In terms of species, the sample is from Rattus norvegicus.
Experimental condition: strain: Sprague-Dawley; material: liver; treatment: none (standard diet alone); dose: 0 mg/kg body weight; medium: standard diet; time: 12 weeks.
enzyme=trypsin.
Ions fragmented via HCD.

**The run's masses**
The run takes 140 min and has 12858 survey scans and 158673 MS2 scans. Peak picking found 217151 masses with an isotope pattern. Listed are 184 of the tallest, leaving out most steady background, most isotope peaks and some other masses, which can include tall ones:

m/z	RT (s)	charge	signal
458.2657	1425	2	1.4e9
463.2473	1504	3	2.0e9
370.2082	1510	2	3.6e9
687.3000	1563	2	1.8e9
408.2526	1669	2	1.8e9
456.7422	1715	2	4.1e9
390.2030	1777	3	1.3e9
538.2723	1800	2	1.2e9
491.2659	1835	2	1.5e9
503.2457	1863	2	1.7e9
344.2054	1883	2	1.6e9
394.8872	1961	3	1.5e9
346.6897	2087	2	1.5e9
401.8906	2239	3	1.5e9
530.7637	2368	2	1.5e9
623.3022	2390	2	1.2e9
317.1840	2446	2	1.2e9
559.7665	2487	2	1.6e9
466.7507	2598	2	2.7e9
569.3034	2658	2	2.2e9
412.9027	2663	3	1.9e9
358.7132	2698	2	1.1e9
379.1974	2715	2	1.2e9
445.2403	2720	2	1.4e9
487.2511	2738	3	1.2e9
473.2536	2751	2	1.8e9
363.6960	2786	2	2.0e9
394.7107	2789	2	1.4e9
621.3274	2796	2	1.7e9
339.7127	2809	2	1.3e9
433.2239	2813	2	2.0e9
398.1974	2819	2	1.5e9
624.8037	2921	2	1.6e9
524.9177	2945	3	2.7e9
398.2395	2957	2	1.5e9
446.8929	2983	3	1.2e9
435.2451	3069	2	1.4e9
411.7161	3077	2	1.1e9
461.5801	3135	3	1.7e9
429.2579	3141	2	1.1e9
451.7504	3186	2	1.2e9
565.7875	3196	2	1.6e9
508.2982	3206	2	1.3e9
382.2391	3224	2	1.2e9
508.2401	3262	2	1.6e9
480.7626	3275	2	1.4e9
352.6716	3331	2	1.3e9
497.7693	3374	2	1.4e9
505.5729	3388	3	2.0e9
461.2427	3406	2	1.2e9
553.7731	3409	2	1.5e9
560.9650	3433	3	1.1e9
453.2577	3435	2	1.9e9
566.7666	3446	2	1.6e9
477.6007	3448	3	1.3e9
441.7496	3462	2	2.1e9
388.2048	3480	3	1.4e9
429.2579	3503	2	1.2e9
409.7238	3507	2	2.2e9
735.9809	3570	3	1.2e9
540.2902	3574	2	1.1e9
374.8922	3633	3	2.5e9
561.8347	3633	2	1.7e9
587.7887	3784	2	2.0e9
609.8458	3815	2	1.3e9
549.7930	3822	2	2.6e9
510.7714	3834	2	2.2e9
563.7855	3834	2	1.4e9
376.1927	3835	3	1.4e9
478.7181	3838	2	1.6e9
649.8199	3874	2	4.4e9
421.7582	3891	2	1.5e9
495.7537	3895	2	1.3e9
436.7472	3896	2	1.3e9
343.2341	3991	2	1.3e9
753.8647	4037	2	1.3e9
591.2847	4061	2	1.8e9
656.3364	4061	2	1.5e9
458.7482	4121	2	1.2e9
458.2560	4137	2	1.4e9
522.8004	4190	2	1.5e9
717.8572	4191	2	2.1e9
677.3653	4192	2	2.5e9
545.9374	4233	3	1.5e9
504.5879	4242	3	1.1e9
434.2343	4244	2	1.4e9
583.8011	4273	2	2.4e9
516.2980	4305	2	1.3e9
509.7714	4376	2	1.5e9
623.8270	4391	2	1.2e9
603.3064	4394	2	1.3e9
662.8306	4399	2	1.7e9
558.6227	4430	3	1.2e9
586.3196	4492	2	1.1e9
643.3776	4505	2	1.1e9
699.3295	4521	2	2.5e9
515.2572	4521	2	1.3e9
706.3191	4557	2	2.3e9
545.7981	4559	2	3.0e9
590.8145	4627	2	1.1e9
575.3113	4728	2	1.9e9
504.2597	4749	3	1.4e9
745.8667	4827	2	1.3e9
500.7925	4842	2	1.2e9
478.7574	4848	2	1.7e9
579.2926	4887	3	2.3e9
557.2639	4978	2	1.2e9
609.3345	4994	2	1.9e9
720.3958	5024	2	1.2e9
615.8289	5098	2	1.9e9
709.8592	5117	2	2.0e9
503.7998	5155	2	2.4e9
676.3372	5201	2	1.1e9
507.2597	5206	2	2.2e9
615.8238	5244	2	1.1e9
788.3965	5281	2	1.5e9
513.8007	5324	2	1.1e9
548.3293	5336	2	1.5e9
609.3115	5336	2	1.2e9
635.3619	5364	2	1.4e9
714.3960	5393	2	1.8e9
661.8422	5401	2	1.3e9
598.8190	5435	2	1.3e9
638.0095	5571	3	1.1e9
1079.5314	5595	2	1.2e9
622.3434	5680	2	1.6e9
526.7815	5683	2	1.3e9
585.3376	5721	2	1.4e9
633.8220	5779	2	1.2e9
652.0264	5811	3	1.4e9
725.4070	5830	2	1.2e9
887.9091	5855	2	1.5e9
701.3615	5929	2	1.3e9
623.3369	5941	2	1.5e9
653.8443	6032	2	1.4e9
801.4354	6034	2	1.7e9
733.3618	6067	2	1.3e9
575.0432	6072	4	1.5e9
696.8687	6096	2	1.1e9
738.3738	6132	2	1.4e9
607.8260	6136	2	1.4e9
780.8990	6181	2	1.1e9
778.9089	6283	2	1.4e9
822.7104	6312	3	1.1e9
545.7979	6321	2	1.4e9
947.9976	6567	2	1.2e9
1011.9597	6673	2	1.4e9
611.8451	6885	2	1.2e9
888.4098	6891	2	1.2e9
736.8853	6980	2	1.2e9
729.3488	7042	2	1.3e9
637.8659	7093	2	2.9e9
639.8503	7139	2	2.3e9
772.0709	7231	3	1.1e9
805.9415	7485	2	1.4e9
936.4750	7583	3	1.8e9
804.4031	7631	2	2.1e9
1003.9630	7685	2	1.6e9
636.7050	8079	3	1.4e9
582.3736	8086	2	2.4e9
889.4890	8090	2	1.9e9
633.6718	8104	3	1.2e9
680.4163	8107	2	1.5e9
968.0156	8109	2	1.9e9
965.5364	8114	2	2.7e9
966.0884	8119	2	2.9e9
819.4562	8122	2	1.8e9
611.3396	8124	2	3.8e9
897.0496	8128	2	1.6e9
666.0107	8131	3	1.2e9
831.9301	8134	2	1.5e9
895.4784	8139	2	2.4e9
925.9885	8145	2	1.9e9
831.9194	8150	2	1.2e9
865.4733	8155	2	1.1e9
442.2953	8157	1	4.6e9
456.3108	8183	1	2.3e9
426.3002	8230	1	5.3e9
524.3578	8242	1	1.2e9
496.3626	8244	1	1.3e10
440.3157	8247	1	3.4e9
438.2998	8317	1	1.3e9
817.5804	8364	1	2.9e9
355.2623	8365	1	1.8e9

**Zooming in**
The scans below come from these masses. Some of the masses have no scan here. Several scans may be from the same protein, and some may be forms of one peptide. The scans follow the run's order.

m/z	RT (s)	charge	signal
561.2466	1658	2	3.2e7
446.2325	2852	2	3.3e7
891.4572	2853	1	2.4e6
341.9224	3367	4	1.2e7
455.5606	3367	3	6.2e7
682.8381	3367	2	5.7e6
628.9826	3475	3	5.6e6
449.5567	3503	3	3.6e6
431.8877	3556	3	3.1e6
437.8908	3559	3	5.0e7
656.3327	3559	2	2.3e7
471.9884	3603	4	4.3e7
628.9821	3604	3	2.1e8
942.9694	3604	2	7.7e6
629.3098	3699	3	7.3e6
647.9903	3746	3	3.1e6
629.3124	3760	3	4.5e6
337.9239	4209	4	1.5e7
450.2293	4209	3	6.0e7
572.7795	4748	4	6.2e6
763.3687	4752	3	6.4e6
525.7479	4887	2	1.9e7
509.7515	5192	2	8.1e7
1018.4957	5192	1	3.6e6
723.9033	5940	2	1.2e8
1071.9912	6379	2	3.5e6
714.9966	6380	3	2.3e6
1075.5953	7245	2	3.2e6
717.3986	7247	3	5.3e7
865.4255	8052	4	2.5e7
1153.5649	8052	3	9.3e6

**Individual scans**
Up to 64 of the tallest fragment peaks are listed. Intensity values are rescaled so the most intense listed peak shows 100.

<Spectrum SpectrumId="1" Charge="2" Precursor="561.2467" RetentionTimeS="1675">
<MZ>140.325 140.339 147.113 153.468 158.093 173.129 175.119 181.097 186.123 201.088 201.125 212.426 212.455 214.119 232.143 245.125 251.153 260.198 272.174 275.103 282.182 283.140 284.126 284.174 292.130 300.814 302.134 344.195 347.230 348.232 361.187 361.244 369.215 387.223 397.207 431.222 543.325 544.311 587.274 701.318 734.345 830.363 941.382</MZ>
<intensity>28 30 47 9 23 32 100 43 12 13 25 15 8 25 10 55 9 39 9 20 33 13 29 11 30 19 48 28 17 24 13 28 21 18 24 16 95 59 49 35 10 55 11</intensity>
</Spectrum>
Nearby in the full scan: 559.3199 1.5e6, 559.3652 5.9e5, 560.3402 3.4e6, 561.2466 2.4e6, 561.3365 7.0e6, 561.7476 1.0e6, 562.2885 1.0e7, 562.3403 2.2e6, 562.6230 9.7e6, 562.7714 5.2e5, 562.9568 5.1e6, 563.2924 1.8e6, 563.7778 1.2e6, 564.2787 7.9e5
Best candidate: YQENPEEGR
Confidence: very high, 99%
Close rivals: -
Annotated peaks: 158.093 is y(1)-NH3; 175.119 is y(1); 232.143 is y(2); 275.103 is b(2)-NH3; 292.130 is b(2); 361.187 is y(3); 587.274 is y(5); 701.318 is y(6); 830.363 is y(7); 941.382 is y(8)-NH3

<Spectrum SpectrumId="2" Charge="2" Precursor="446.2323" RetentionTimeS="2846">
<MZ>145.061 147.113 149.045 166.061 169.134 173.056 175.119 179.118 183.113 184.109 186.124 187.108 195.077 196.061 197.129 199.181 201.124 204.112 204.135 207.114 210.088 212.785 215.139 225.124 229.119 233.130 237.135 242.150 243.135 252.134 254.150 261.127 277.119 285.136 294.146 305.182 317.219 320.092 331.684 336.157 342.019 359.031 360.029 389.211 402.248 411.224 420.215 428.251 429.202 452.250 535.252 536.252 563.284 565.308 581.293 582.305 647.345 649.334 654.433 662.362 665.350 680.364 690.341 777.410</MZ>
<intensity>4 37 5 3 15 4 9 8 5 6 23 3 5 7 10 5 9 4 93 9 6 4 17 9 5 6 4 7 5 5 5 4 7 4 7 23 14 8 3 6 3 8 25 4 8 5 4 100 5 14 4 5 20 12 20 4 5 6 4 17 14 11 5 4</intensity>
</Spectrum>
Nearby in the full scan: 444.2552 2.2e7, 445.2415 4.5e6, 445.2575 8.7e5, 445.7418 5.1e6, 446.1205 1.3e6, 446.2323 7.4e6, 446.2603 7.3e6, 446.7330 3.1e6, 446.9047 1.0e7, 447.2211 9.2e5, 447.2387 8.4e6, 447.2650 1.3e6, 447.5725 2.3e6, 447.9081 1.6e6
Best candidate: NPVEFTGK
Confidence: very high, 99%
Close rivals: -
Annotated peaks: 147.113 is y(1); 184.109 is a(2); 186.124 is y(2)-H2O; 187.108 is y(2)-NH3; 195.077 is b(2)-NH3; 204.135 is y(2); 294.146 is b(3)-NH3; 305.182 is y(3); 389.211 is y(7)(2+); 452.250 is y(4); 563.284 is y(5)-H2O; 581.293 is y(5); 680.364 is y(6); 777.410 is y(7)

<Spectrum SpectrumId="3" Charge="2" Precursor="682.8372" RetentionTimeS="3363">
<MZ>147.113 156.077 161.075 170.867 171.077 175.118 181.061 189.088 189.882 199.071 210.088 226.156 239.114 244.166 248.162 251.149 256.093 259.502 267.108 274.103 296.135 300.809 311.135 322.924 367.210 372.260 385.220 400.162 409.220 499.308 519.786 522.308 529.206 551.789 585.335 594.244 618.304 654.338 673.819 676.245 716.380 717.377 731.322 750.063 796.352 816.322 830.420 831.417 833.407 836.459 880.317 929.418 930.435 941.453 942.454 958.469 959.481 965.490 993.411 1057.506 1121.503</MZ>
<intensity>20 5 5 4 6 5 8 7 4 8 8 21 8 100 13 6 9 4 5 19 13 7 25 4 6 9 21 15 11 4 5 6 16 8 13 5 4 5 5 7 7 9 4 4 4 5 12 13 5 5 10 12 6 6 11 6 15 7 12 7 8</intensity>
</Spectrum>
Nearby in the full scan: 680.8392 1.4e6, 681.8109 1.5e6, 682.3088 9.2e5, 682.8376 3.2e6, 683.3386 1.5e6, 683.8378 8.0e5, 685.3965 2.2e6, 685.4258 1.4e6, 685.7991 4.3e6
Best candidate: FDHEM(ox)FGLKPK
Confidence: very high, 99%
Close rivals: -
Annotated peaks: 147.113 is y(1); 226.156 is y(2)-H2O; 244.166 is y(2); 372.260 is y(3); 400.162 is b(3); 519.786 is y(9)-CH4SO(2+); 529.206 is b(4); 551.789 is y(9)(2+); 676.245 is b(5); 836.459 is y(7); 880.317 is b(7); 929.418 is b(8)-CH4SO; 993.411 is b(8); 1057.506 is b(9)-CH4SO; 1121.503 is b(9)

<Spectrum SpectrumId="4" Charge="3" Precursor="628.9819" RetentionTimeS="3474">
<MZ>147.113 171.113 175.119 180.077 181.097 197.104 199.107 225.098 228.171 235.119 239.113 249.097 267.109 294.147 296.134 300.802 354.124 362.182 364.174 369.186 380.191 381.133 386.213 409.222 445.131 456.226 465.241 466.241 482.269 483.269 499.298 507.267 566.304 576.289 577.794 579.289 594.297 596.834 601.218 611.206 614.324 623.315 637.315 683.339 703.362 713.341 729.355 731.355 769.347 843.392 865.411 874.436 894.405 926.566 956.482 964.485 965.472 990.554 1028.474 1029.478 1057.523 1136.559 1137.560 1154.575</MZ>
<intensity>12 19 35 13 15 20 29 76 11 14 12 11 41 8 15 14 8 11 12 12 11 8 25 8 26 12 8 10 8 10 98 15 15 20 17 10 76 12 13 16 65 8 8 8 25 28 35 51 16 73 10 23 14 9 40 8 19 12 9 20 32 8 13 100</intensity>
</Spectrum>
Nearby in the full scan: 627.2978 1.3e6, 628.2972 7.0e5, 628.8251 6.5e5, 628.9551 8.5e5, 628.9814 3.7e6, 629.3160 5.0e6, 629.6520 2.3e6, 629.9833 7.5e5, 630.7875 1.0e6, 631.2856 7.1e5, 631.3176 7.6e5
Best candidate: HSALGQHPTINDDLPNR
Confidence: very high, 99%
Close rivals: -
Annotated peaks: 171.113 is internal LG; 175.119 is y(1); 181.097 is internal PT-H2O; 197.104 is a(2); 199.107 is internal PT; 225.098 is b(2); 235.119 is internal HP; 296.134 is b(3); 369.186 is y(3)-NH3; 386.213 is y(3); 409.222 is b(4); 456.226 is b(9)-H2O(2+); 466.241 is b(5); 482.269 is y(4)-NH3; 499.298 is y(4); 566.304 is a(6); 576.289 is b(6)-H2O; 577.794 is y(10)(2+); 594.297 is b(6); 614.324 is y(5); 623.315 is prec-NH3(3+); 637.315 is y(11)-H2O(2+); 703.362 is a(7); 713.341 is b(7)-H2O; 729.355 is y(6); 731.355 is b(7); 843.392 is y(7); 874.436 is y(16)(2+); 956.482 is y(8); 1057.523 is y(9); 1136.559 is y(10)-H2O; 1137.560 is y(10)-NH3; 1154.575 is y(10)

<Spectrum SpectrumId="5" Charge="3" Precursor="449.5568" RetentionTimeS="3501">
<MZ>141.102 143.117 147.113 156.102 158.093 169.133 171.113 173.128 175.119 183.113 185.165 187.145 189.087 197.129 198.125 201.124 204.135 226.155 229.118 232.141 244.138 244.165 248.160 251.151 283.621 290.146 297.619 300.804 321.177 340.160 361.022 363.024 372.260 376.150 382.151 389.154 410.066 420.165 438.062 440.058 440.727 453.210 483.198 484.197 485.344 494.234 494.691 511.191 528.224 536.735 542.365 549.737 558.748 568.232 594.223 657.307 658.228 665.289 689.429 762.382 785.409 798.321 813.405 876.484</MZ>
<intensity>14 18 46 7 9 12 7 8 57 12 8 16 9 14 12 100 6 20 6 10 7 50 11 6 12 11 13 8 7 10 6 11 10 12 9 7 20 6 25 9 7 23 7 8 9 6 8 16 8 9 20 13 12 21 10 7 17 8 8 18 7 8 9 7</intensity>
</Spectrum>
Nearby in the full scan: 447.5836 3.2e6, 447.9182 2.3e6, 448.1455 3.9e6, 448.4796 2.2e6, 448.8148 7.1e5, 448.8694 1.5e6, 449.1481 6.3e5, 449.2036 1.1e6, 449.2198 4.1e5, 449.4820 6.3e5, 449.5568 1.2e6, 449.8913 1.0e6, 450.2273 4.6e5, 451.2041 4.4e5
Against scan 3, the neutral mass is about 18.01 Da lighter. The peaks in common include that scan's y(1), y(2) and y(3). Shifted by that mass: that scan's b(3) to 382.151, b(4) to 511.191, b(5) to 658.228.
Best candidate: FD(-h2o)HEM(ox)FGLKPK
Confidence: moderate, 80%
Close rivals: FDHE(-h2o)M(ox)FGLKPK (very low, 10%)
The fragments leave the site open.
Annotated peaks, assuming the first: 147.113 is y(1); 226.155 is y(2)-H2O; 244.165 is y(2); 372.260 is y(3); 382.151 is b(3); 483.198 is a(4); 485.344 is y(4); 511.191 is b(4); 542.365 is y(5); 658.228 is b(5); 689.429 is y(6); 798.321 is b(7)-CH4SO

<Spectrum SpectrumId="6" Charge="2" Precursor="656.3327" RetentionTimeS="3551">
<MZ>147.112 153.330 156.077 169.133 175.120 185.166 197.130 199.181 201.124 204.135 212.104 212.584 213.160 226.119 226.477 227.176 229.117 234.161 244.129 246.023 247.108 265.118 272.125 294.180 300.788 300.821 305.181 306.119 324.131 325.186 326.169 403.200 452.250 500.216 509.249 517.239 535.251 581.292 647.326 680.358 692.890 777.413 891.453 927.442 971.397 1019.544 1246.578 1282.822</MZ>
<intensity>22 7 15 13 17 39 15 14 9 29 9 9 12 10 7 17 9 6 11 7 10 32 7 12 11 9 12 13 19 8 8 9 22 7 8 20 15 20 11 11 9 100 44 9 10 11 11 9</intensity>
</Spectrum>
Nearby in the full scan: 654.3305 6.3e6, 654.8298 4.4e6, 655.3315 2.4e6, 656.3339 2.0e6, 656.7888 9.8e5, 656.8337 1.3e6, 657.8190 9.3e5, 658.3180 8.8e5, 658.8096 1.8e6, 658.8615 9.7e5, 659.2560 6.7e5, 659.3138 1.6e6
Relative to scan 2, this peptide measures about 420.20 Da heavier. Recurring here: scan 2's y(1), y(2), y(3), y(4), y(5), y(6) and y(7).
Best candidate: EYKNPVEFTGK
Confidence: very high, 99%
Close rivals: -
Annotated peaks: 147.112 is y(1); 169.133 is internal PV-CO; 197.130 is internal PV; 201.124 is internal VE-CO; 204.135 is y(2); 212.104 is internal NP; 229.117 is internal VE; 265.118 is a(2); 305.181 is y(3); 326.169 is internal PVE; 403.200 is b(3)-H2O; 452.250 is y(4); 517.239 is b(4)-H2O; 535.251 is b(4); 581.292 is y(5); 647.326 is prec-H2O(2+); 680.358 is y(6); 777.413 is y(7); 891.453 is y(8); 1019.544 is y(9)

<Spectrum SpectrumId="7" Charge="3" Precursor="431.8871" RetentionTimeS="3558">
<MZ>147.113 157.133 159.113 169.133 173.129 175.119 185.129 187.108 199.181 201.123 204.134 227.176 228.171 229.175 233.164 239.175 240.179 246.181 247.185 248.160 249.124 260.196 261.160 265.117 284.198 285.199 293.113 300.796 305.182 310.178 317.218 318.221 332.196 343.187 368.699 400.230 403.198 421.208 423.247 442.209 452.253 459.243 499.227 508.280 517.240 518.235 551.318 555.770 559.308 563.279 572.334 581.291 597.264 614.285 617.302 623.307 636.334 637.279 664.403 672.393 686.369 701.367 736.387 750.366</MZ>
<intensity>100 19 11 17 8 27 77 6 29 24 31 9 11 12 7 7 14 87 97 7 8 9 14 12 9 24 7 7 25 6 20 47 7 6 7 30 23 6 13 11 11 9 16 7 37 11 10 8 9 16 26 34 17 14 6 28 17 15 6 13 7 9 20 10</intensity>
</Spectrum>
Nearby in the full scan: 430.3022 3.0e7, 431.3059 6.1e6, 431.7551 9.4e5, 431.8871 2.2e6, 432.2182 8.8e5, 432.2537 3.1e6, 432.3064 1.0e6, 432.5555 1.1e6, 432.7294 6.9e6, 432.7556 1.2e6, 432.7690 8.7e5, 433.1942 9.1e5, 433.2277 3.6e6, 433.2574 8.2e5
Best candidate: unidentified

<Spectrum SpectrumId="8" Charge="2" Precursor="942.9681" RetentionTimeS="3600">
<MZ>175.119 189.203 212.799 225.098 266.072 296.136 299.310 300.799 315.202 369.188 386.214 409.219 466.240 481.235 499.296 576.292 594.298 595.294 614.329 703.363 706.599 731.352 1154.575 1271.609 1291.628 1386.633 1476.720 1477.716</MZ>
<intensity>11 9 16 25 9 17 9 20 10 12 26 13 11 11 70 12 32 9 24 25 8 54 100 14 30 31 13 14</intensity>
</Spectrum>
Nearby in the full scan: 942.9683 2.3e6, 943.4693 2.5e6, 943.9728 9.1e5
Same neutral mass as scan 4, in a different charge state, but 2 min later. Shared peaks include that scan's b(5), b(6), b(7), y(1), y(3), y(4), y(5) and y(10).
Best candidate: HSALGQHPTINDDLPNR
Confidence: very high, 99%
Close rivals: -
Annotated peaks: 175.119 is y(1); 225.098 is b(2); 296.136 is b(3); 369.188 is y(3)-NH3; 386.214 is y(3); 409.219 is b(4); 466.240 is b(5); 499.296 is y(4); 576.292 is b(6)-H2O; 594.298 is b(6); 614.329 is y(5); 703.363 is a(7); 731.352 is b(7); 1154.575 is y(10); 1271.609 is b(12); 1291.628 is y(11); 1386.633 is b(13); 1476.720 is y(13); 1477.716 is y(13) isotope

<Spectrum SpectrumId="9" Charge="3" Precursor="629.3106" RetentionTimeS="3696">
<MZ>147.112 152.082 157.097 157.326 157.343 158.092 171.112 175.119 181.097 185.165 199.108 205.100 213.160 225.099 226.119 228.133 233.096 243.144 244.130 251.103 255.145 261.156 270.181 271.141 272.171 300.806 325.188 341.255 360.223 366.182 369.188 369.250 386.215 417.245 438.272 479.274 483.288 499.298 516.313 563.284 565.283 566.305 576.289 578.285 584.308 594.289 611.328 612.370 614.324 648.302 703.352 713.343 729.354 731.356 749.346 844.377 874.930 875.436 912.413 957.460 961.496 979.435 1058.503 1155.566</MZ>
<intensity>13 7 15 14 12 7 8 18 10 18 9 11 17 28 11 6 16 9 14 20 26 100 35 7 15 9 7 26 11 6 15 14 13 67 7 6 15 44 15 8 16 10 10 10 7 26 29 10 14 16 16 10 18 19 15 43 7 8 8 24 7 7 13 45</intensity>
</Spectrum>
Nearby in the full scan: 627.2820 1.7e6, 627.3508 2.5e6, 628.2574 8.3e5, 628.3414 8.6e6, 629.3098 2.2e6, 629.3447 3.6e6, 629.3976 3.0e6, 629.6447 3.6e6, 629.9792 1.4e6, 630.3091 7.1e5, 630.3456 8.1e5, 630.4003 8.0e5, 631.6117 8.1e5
Compared with scan 4, the neutral mass is about 0.99 Da heavier. The peaks in common include scan 4's b(2), b(7), y(1), y(3), y(4), y(5) and y(6). Shifted by that mass, divided by the ion's charge: scan 4's y(7) to 844.377, y(8) to 957.460, y(9) to 1058.503, y(10) to 1155.566, y(10)(2+) to 578.285.
Best candidate: HSALGQHPTIN(deam)DDLPNR
Confidence: very high, 98%
Close rivals: -
Annotated peaks: 158.092 is y(1)-NH3; 175.119 is y(1); 225.099 is b(2); 325.188 is internal LPN; 366.182 is b(7)(2+); 369.188 is y(3)-NH3; 386.215 is y(3); 499.298 is y(4); 576.289 is b(6)-H2O; 578.285 is y(10)(2+); 614.324 is y(5); 713.343 is b(7)-H2O; 729.354 is y(6); 731.356 is b(7); 844.377 is y(7); 874.930 is y(16)(2+); 875.436 is y(16)(2+) isotope; 957.460 is y(8); 1058.503 is y(9); 1155.566 is y(10)

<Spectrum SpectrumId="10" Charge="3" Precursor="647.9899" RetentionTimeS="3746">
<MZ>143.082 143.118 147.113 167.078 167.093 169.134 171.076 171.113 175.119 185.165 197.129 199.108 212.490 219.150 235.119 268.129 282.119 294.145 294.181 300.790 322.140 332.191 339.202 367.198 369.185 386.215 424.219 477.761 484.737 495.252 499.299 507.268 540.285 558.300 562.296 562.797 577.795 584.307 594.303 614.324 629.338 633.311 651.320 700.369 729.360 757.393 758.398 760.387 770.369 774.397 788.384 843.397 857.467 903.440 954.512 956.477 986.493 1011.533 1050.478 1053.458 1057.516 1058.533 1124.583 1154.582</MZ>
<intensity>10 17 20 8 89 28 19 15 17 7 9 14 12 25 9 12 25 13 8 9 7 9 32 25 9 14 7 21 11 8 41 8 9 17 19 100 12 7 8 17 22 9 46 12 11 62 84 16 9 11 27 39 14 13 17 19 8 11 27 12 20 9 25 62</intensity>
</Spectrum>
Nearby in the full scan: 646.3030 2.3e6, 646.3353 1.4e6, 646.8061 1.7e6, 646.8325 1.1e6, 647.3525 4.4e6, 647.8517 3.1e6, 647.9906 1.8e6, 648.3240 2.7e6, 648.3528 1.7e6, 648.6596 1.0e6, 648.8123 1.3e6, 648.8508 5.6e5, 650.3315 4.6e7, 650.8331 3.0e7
Compared with scan 4, the neutral mass is about 57.02 Da heavier. Recurring here: that scan's y(4), y(5), y(6), y(7), y(8), y(9), y(10) and y(10)(2+). Shifted by that mass: that scan's b(2) to 282.119, b(6) to 651.320, b(7) to 788.384.
Best candidate: H(cam)SALGQHPTINDDLPNR
Confidence: moderate, 65%
Close rivals: (cam)-HSALGQHPTINDDLPNR (very low, 5%)
The fragments leave the site open.
Annotated peaks, assuming the first: 167.093 is a(1); 175.119 is y(1); 282.119 is b(2); 369.185 is y(3)-NH3; 386.215 is y(3); 484.737 is b(9)-H2O(2+); 499.299 is y(4); 577.795 is y(10)(2+); 614.324 is y(5); 633.311 is b(6)-H2O; 651.320 is b(6); 729.360 is y(6); 760.387 is a(7); 770.369 is b(7)-H2O; 788.384 is b(7); 843.397 is y(7); 956.477 is y(8); 986.493 is b(9); 1057.516 is y(9); 1154.582 is y(10)

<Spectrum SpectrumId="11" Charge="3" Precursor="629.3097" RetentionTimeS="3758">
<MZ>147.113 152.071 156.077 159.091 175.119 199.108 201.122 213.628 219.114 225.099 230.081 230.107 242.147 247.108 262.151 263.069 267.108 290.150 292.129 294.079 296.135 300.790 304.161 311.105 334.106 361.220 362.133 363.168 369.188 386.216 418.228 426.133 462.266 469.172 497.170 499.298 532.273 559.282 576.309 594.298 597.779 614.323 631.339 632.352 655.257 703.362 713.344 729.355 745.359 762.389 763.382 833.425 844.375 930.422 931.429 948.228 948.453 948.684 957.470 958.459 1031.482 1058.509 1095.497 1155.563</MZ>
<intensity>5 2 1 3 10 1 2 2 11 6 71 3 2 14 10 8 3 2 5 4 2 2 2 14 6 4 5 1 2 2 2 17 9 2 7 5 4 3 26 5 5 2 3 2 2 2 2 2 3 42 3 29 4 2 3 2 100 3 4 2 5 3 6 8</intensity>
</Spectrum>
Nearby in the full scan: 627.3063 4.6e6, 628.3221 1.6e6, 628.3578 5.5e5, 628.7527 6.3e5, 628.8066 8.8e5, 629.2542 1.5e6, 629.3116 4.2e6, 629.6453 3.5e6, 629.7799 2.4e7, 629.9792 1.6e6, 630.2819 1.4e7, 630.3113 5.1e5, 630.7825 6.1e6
The same precursor as scan 9. Shared peaks include scan 9's y(3), y(4), y(5), y(6), y(7), y(8), y(9) and y(10).
Best candidate: HSALGQHPTIN(deam)DDLPNR
Confidence: high, 90%
Close rivals: -
Annotated peaks: 175.119 is y(1); 225.099 is b(2); 296.135 is b(3); 369.188 is y(3)-NH3; 386.216 is y(3); 499.298 is y(4); 594.298 is b(6); 614.323 is y(5); 713.344 is b(7)-H2O; 729.355 is y(6); 844.375 is y(7); 957.470 is y(8); 1058.509 is y(9); 1155.563 is y(10)

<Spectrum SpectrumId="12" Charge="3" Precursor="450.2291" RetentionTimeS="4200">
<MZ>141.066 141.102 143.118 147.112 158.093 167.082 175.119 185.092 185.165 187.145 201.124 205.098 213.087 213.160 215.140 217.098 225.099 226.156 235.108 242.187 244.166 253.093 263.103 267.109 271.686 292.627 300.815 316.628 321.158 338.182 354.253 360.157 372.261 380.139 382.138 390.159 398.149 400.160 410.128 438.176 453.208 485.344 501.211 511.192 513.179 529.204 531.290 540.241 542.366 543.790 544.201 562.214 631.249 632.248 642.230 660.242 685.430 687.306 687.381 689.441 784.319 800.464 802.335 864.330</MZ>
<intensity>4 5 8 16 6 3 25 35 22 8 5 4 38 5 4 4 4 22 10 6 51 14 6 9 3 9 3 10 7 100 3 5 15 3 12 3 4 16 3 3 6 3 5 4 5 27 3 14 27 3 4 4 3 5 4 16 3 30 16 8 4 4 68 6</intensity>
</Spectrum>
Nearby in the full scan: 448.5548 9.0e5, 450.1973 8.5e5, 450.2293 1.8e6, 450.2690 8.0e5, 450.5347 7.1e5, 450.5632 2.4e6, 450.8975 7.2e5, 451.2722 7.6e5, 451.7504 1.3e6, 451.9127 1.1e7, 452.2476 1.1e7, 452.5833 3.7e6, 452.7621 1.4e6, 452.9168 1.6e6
Against scan 3, this peptide measures about 15.99 Da lighter. The peaks in common include that scan's b(3), b(4), y(1), y(2) and y(3). Shifted by that mass, divided by the ion's charge: that scan's b(5) to 660.242, b(7) to 864.330, y(9)(2+) to 543.790.
Best candidate: FDHEMFGLKPK
Confidence: very high, 99%
Close rivals: -
Annotated peaks: 147.112 is y(1); 226.156 is y(2)-H2O; 235.108 is a(2); 244.166 is y(2); 263.103 is b(2); 271.686 is y(5)(2+); 372.261 is y(3); 380.139 is internal HEM-H2O; 398.149 is internal HEM; 400.160 is b(3); 485.344 is y(4); 501.211 is a(4); 511.192 is b(4)-H2O; 513.179 is internal DHEM; 529.204 is b(4); 542.366 is y(5); 543.790 is y(9)(2+); 632.248 is a(5); 642.230 is b(5)-H2O; 660.242 is b(5); 689.441 is y(6); 864.330 is b(7)

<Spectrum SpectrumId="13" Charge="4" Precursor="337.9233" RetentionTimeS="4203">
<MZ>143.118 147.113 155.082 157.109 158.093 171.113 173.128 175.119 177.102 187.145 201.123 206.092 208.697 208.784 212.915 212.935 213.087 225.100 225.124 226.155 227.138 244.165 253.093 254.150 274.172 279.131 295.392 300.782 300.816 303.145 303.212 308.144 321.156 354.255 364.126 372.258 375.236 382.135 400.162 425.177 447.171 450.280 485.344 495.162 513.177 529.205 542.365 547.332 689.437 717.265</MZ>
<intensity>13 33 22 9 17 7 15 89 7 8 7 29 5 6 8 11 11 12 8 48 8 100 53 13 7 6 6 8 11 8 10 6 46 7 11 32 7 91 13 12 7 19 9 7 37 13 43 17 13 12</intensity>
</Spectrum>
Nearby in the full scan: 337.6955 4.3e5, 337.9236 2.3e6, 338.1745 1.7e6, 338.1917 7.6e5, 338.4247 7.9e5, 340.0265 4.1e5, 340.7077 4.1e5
The same neutral mass as scan 12, in a different charge state and at about the same time. Recurring here: that scan's b(3), b(4), y(1), y(2), y(3), y(4), y(5) and y(6).
Best candidate: FDHEMFGLKPK
Confidence: very high, 99%
Close rivals: -
Annotated peaks: 147.113 is y(1); 226.155 is y(2)-H2O; 227.138 is y(2)-NH3; 244.165 is y(2); 364.126 is internal DHE-H2O; 372.258 is y(3); 382.135 is internal DHE; 400.162 is b(3); 485.344 is y(4); 513.177 is internal DHEM; 529.205 is b(4); 542.365 is y(5); 689.437 is y(6)

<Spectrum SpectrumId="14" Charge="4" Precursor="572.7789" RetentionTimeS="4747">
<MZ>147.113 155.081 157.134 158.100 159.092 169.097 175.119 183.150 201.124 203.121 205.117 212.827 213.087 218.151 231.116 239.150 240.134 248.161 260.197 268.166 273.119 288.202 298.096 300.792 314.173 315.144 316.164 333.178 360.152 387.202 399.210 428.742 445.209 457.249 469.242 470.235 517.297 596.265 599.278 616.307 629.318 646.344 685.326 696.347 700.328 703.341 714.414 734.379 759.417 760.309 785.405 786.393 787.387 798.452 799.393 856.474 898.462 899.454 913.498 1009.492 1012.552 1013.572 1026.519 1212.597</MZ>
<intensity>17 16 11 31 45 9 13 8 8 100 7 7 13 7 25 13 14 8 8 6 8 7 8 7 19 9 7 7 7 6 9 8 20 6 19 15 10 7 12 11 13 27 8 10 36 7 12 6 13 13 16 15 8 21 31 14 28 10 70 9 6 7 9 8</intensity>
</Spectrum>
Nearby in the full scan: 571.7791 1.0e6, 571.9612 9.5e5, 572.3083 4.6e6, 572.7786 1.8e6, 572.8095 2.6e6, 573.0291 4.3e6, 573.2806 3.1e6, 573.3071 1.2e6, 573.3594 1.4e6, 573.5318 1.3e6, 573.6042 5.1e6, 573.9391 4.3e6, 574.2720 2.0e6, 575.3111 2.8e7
Best candidate: KQPDFSTSGQWQVVTEHEGK
Confidence: very high, 99%
Close rivals: -
Annotated peaks: 147.113 is y(1); 159.092 is immonium W; 169.097 is b(3)-NH3(2+); 239.150 is b(2)-H2O; 240.134 is b(2)-NH3; 273.119 is internal SGQ; 333.178 is y(3); 469.242 is b(4); 470.235 is y(4); 599.278 is y(5); 616.307 is b(5); 685.326 is b(6)-H2O; 700.328 is y(6); 703.341 is b(6); 799.393 is y(7); 898.462 is y(8); 1009.492 is y(9)-NH3; 1026.519 is y(9); 1212.597 is y(10)

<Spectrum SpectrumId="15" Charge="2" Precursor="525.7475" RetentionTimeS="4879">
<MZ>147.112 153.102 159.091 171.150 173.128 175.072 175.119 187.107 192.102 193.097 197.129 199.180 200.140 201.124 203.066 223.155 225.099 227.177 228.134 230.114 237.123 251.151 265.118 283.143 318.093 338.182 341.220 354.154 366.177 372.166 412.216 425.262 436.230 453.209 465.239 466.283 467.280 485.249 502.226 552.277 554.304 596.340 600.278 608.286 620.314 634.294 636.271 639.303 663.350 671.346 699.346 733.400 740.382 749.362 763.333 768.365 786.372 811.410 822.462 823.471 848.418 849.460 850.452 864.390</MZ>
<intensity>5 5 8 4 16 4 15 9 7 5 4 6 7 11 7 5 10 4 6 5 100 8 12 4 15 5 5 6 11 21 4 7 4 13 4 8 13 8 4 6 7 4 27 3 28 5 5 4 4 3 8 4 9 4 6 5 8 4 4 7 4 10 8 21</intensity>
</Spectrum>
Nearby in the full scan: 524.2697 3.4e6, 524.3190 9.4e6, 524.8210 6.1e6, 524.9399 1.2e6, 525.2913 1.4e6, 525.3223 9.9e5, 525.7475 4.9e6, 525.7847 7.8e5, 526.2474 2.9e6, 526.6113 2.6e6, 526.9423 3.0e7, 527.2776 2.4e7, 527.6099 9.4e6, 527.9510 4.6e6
Best candidate: SDDIGGLW(diox)R
Confidence: very low, 35%
Close rivals: -
Annotated peaks: 159.091 is immonium W; 175.072 is a(2); 175.119 is y(1); 203.066 is b(2); 318.093 is b(3); 620.314 is y(5); 733.400 is y(6); 848.418 is y(7)

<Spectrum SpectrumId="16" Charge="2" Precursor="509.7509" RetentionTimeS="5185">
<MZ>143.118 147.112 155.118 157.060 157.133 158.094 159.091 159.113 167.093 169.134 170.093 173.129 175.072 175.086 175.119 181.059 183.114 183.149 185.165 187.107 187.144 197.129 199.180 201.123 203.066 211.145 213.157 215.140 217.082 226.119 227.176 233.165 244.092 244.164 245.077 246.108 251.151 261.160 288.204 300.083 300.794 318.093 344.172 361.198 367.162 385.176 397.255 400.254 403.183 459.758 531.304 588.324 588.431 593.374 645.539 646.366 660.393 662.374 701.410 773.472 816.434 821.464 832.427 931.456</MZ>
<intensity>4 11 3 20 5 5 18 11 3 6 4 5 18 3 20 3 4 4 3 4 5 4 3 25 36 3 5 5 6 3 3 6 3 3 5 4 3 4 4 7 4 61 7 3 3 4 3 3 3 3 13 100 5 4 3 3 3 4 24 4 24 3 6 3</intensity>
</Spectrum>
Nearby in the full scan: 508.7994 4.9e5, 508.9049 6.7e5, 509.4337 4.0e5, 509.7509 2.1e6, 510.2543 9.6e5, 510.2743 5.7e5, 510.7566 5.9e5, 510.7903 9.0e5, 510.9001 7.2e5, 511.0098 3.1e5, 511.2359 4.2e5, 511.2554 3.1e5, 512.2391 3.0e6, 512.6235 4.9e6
Best candidate: SDDIGGLWR
Confidence: very high, 99%
Close rivals: -
Annotated peaks: 158.094 is y(1)-NH3; 159.091 is immonium W; 175.072 is a(2); 175.119 is y(1); 203.066 is b(2); 300.083 is b(3)-H2O; 318.093 is b(3); 344.172 is y(2)-NH3; 361.198 is y(2); 531.304 is y(4); 588.324 is y(5); 701.410 is y(6); 816.434 is y(7); 931.456 is y(8)

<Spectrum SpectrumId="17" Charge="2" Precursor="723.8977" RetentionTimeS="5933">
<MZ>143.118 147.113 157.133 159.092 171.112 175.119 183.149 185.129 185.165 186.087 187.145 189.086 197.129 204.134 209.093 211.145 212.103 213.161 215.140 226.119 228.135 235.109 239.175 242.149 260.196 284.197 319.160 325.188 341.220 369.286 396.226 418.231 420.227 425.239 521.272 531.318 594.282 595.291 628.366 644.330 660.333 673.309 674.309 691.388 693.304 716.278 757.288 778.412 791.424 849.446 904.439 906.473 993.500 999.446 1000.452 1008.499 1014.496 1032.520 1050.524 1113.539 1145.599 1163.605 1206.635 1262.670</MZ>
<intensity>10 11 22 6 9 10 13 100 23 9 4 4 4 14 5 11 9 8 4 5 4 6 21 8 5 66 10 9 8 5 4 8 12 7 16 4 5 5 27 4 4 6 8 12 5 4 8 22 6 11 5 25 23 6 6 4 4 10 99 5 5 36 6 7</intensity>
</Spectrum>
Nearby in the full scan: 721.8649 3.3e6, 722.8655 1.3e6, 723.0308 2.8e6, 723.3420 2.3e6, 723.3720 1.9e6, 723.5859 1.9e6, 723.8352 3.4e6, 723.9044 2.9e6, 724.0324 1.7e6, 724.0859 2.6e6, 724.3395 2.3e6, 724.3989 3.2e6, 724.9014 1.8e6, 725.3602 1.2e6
Best candidate: IAVIGSGASGLTC(cam)IK
Confidence: high, 90%
Close rivals: -
Annotated peaks: 143.118 is internal AV-CO; 147.113 is y(1); 157.133 is a(2); 171.112 is internal AV; 185.129 is b(2); 185.165 is internal VI-CO; 187.145 is internal LT-CO; 197.129 is internal LT-H2O; 213.161 is internal VI; 215.140 is internal LT; 260.196 is y(2); 284.197 is b(3); 341.220 is internal AVIG; 420.227 is y(3); 521.272 is y(4); 691.388 is y(6); 778.412 is y(7); 849.446 is y(8); 906.473 is y(9); 993.500 is y(10); 1032.520 is y(11)-H2O; 1050.524 is y(11); 1145.599 is y(12)-H2O; 1163.605 is y(12); 1262.670 is y(13)

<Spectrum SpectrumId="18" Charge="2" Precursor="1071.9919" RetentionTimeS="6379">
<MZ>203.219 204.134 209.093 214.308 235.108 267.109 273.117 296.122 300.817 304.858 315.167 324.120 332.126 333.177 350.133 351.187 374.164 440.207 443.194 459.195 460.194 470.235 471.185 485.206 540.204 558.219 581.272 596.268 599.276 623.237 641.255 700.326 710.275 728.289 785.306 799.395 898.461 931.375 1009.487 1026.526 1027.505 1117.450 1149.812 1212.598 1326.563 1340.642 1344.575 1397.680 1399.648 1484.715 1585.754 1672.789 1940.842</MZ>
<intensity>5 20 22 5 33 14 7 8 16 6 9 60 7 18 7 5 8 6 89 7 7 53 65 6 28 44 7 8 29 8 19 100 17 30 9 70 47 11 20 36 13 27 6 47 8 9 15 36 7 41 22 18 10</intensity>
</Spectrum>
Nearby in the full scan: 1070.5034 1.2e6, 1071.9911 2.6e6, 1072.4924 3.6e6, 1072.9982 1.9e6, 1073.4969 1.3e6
Relative to scan 14, this peptide measures about 145.12 Da lighter. The peaks in common include scan 14's y(3), y(4), y(5), y(6), y(7), y(8), y(9) and y(10). Shifted by that mass: scan 14's b(4) to 324.120 (b(3) here), b(5) to 471.185 (b(4) here), b(6) to 558.219 (b(5) here).
Best candidate: (pyro)-QPDFSTSGQWQVVTEHEGK
Confidence: very high, 99%
Close rivals: -
Annotated peaks: 204.134 is y(2); 209.093 is b(2); 235.108 is internal FS; 267.109 is internal EH; 273.117 is internal SGQ; 296.122 is a(3); 315.167 is y(3)-H2O; 324.120 is b(3); 332.126 is internal DFS-H2O; 333.177 is y(3); 350.133 is internal DFS; 374.164 is internal TSGQ; 443.194 is a(4); 459.195 is internal SGQW; 470.235 is y(4); 471.185 is b(4); 540.204 is b(5)-H2O; 558.219 is b(5); 581.272 is y(5)-H2O; 599.276 is y(5); 641.255 is b(6)-H2O; 700.326 is y(6); 728.289 is b(7)-H2O; 785.306 is b(8)-H2O; 799.395 is y(7); 898.461 is y(8); 931.375 is b(9); 1009.487 is y(9)-NH3; 1026.526 is y(9); 1117.450 is b(10); 1212.598 is y(10); 1326.563 is b(12)-H2O; 1340.642 is y(11); 1344.575 is b(12); 1397.680 is y(12); 1484.715 is y(13); 1585.754 is y(14); 1672.789 is y(15)

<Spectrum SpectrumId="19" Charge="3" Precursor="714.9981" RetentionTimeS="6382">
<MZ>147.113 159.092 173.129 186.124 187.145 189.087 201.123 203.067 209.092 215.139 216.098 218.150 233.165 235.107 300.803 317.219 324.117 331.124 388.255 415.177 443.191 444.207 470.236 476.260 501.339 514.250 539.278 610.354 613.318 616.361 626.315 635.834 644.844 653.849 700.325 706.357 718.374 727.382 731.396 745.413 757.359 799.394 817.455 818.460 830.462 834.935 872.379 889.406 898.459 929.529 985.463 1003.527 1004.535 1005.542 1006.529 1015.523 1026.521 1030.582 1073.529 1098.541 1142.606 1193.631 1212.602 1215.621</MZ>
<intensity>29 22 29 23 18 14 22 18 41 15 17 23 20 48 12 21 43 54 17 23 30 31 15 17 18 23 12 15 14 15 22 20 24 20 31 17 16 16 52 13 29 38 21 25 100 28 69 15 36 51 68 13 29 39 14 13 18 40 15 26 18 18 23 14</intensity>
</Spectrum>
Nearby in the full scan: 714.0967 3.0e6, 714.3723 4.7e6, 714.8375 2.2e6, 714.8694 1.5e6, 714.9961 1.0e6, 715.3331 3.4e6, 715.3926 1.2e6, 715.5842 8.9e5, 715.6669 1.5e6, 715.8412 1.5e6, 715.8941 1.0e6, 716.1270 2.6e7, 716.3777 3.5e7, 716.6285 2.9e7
Same neutral mass as scan 18, in a different charge state and at about the same time. The peaks in common include that scan's b(2), b(3), y(4), y(6), y(7), y(8), y(9) and y(10).
Best candidate: (pyro)-QPDFSTSGQWQVVTEHEGK
Confidence: very high, 99%
Close rivals: -
Annotated peaks: 147.113 is y(1); 159.092 is immonium W; 186.124 is y(2)-H2O; 209.092 is b(2); 324.117 is b(3); 470.236 is y(4); 700.325 is y(6); 799.394 is y(7); 898.459 is y(8); 1026.521 is y(9); 1212.602 is y(10)
Probably co-isolated: SDQLLDMSSAFSK [z=2] - 203.067 is b(2); 331.124 is b(3); 444.207 is b(4); 539.278 is y(5); 626.315 is y(6); 757.359 is y(7); 872.379 is y(8); 985.463 is y(9)

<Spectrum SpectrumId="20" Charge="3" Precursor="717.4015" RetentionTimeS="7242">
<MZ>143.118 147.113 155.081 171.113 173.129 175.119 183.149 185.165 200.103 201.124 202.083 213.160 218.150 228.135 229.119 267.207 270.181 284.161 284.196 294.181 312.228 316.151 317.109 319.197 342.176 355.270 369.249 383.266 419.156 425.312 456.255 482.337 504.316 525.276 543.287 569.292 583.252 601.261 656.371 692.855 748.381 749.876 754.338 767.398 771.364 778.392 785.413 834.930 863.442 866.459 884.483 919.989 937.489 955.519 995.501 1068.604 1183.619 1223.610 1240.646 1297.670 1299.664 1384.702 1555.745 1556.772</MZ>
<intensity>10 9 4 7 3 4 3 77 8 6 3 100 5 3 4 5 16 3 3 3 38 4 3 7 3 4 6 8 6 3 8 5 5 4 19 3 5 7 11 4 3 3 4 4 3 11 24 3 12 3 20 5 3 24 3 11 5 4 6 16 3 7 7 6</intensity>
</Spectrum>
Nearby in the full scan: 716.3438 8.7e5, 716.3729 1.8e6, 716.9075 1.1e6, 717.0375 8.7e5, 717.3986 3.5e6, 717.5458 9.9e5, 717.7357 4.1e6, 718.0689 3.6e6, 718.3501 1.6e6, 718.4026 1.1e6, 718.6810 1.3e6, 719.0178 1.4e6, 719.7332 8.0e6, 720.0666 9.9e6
Best candidate: VIVIGIGNSGGDLAVEISHTAK
Confidence: very high, 99%
Close rivals: -
Annotated peaks: 143.118 is internal IG-CO; 147.113 is y(1); 171.113 is internal IG; 185.165 is a(2); 201.124 is y(2)-NH3; 202.083 is internal NS; 213.160 is b(2); 218.150 is y(2); 228.135 is internal GIG; 229.119 is internal DL; 270.181 is internal VIG; 284.196 is internal IGI; 312.228 is b(3); 317.109 is internal SGGD; 319.197 is y(3); 342.176 is internal GIGN; 383.266 is internal IVIG; 425.312 is b(4); 456.255 is y(4); 482.337 is b(5); 525.276 is y(5)-H2O; 543.287 is y(5); 656.371 is y(6); 692.855 is y(14)(2+); 749.876 is y(15)(2+); 767.398 is y(7)-H2O; 778.392 is y(16)(2+); 785.413 is y(7); 834.930 is y(17)(2+); 863.442 is y(18)(2+); 884.483 is y(8); 919.989 is y(19)(2+); 955.519 is y(9); 1068.604 is y(10); 1183.619 is y(11); 1240.646 is y(12); 1297.670 is y(13); 1384.702 is y(14)

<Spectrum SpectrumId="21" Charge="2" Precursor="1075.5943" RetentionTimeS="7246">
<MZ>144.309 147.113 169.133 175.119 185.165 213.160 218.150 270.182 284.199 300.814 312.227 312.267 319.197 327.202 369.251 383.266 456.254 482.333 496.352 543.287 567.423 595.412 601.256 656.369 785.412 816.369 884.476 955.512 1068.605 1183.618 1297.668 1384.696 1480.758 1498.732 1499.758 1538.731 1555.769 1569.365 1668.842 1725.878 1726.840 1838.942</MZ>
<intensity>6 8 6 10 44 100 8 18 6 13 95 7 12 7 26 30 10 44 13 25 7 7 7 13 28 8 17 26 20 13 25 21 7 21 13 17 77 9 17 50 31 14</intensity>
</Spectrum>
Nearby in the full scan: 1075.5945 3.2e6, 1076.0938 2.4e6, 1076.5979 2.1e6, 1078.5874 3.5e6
Same neutral mass as scan 20, in a different charge state and at about the same time. Recurring here: scan 20's y(6), y(7), y(8), y(9), y(10), y(11), y(13) and y(14).
Best candidate: VIVIGIGNSGGDLAVEISHTAK
Confidence: very high, 99%
Close rivals: -
Annotated peaks: 147.113 is y(1); 185.165 is a(2); 213.160 is b(2); 218.150 is y(2); 270.182 is internal VIG; 312.227 is b(3); 319.197 is y(3); 383.266 is internal IVIG; 456.254 is y(4); 482.333 is b(5); 543.287 is y(5); 567.423 is a(6); 595.412 is b(6); 656.369 is y(6); 785.412 is y(7); 884.476 is y(8); 955.512 is y(9); 1068.605 is y(10); 1183.618 is y(11); 1297.668 is y(13); 1384.696 is y(14); 1480.758 is y(15)-H2O; 1498.732 is y(15); 1538.731 is y(16)-NH3; 1555.769 is y(16); 1668.842 is y(17); 1725.878 is y(18); 1838.942 is y(19)

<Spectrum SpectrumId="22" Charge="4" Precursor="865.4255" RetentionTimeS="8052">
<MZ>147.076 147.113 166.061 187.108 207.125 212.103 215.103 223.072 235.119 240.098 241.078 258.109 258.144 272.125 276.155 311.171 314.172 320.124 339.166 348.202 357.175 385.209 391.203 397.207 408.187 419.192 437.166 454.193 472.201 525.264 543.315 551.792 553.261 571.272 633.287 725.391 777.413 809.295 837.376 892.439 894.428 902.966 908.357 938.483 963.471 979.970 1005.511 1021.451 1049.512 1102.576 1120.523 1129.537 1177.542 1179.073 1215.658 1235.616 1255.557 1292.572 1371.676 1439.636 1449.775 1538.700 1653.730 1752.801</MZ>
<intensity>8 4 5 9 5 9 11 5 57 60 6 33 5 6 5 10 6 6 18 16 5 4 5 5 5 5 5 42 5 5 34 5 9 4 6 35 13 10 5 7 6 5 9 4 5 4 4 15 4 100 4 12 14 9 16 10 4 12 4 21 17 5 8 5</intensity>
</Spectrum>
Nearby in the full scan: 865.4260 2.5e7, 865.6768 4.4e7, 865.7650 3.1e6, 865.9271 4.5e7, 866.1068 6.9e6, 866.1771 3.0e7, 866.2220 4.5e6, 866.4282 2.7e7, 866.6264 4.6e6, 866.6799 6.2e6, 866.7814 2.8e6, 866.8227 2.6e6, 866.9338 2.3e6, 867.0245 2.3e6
Best candidate: EQVDVFDGVLVC(cam)TGHHTDPHLPLDSFPGIEK
Confidence: very high, 99%
Close rivals: -
Annotated peaks: 147.113 is y(1); 187.108 is internal VD-CO; 207.125 is internal PH-CO; 215.103 is internal VD; 235.119 is internal PH; 240.098 is b(2)-H2O; 258.109 is b(2); 258.144 is y(2)-H2O; 272.125 is internal DGV; 276.155 is y(2); 314.172 is internal VDV; 320.124 is internal FDG; 339.166 is b(3)-H2O; 348.202 is internal PHL; 357.175 is b(3); 385.209 is internal DGVL; 397.207 is internal PGIE; 419.192 is internal VFDG; 454.193 is b(4)-H2O; 472.201 is b(4); 543.315 is y(5); 551.792 is y(10)(2+); 553.261 is b(5)-H2O; 571.272 is b(5); 725.391 is y(13)(2+); 777.413 is y(7); 892.439 is y(8); 963.471 is y(26)(3+); 1049.512 is y(19)(2+); 1102.576 is y(10); 1120.523 is y(20)-H2O(2+); 1129.537 is y(20)(2+); 1215.658 is y(11); 1235.616 is y(22)(2+); 1449.775 is y(13)

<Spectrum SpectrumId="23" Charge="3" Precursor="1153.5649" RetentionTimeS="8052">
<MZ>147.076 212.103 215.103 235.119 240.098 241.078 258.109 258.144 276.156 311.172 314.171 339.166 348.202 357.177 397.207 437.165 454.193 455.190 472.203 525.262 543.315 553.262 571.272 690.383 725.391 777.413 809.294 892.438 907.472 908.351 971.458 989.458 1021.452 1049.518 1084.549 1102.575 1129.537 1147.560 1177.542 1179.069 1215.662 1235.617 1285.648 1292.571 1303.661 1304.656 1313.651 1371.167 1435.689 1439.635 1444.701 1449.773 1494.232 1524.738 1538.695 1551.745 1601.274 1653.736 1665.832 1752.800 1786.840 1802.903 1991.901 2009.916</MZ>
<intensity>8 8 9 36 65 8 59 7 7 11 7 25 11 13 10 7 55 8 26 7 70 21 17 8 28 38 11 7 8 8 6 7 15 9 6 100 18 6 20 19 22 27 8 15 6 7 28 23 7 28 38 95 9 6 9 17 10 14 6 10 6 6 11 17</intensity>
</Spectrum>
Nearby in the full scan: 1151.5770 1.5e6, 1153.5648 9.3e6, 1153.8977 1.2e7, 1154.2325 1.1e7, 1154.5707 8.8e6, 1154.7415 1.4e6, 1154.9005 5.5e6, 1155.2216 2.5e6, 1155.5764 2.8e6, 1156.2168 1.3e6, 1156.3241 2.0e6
The same neutral mass as scan 22, in a different charge state and at about the same time. Shared peaks include that scan's y(8), y(10), y(11), y(13), y(13)(2+), y(19)(2+), y(20)(2+) and y(22)(2+).
Best candidate: EQVDVFDGVLVC(cam)TGHHTDPHLPLDSFPGIEK
Confidence: very high, 99%
Close rivals: -
Annotated peaks: 215.103 is internal VD; 235.119 is internal PH; 240.098 is b(2)-H2O; 241.078 is b(2)-NH3; 258.109 is b(2); 258.144 is y(2)-H2O; 276.156 is y(2); 314.171 is internal VDV; 339.166 is b(3)-H2O; 348.202 is internal PHL; 357.177 is b(3); 397.207 is internal PGIE; 454.193 is b(4)-H2O; 472.203 is b(4); 543.315 is y(5); 553.262 is b(5)-H2O; 571.272 is b(5); 690.383 is y(6); 725.391 is y(13)(2+); 777.413 is y(7); 892.438 is y(8); 971.458 is b(9)-H2O; 989.458 is b(9); 1049.518 is y(19)(2+); 1102.575 is y(10); 1129.537 is y(20)(2+); 1147.560 is prec-H2O(3+); 1215.662 is y(11); 1235.617 is y(22)(2+); 1304.656 is y(24)-H2O(2+); 1313.651 is y(24)(2+); 1371.167 is y(25)(2+); 1435.689 is y(26)-H2O(2+); 1444.701 is y(26)(2+); 1449.773 is y(13); 1494.232 is y(27)(2+); 1551.745 is y(28)(2+); 1601.274 is y(29)(2+); 1665.832 is y(15); 1802.903 is y(16); 1991.901 is b(18)-H2O; 2009.916 is b(18)

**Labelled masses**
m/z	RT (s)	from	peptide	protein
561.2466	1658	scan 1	YQENPEEGR	a variant or close relative of Fmo5
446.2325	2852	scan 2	NPVEFTGK	Fmo5
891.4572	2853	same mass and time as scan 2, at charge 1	NPVEFTGK	Fmo5
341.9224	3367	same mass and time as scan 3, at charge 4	FDHEM(ox)FGLKPK	Fmo5
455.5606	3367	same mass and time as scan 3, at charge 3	FDHEM(ox)FGLKPK	Fmo5
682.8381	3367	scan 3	FDHEM(ox)FGLKPK	Fmo5
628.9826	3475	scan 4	HSALGQHPTINDDLPNR	Fmo5
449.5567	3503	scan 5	FD(-h2o)HEM(ox)FGLKPK (site uncertain)	Fmo5
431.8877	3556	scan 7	unknown	-
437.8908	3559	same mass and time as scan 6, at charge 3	EYKNPVEFTGK	Fmo5
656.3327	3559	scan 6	EYKNPVEFTGK	Fmo5
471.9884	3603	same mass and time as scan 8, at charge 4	HSALGQHPTINDDLPNR	Fmo5
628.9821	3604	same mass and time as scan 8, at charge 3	HSALGQHPTINDDLPNR	Fmo5
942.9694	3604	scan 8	HSALGQHPTINDDLPNR	Fmo5
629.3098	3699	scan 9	HSALGQHPTIN(deam)DDLPNR	Fmo5
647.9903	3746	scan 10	H(cam)SALGQHPTINDDLPNR (uncertain)	Fmo5, if the peptide is right
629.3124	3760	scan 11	HSALGQHPTIN(deam)DDLPNR	Fmo5
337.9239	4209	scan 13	FDHEMFGLKPK	Fmo5
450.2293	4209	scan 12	FDHEMFGLKPK	Fmo5
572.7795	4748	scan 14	KQPDFSTSGQWQVVTEHEGK	Fmo5
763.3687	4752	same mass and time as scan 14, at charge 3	KQPDFSTSGQWQVVTEHEGK	Fmo5
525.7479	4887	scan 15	SDDIGGLW(diox)R (only a guess)	Fmo5, if the peptide is right
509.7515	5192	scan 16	SDDIGGLWR	Fmo5
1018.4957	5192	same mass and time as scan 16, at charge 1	SDDIGGLWR	Fmo5
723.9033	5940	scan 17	IAVIGSGASGLTC(cam)IK	Fmo5
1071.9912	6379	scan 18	(pyro)-QPDFSTSGQWQVVTEHEGK	Fmo5
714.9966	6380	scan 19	(pyro)-QPDFSTSGQWQVVTEHEGK	Fmo5
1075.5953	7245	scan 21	VIVIGIGNSGGDLAVEISHTAK	Fmo5
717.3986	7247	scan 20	VIVIGIGNSGGDLAVEISHTAK	Fmo5
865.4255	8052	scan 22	EQVDVFDGVLVC(cam)TGHHTDPHLPLDSFPGIEK	Fmo5 (or a close relative)
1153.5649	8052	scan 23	EQVDVFDGVLVC(cam)TGHHTDPHLPLDSFPGIEK	Fmo5 (or a close relative)

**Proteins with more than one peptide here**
- Scans 1, 2, 3, 4, 5, 6, 8, 9, 11, 12, 13, 14, 16, 17, 18, 19, 20, 21, 22 and 23: 11 peptides of Flavin-containing monooxygenase 5 (Fmo5, Q8K4C0) or of its close relatives. Scans 10 and 15 may belong here too.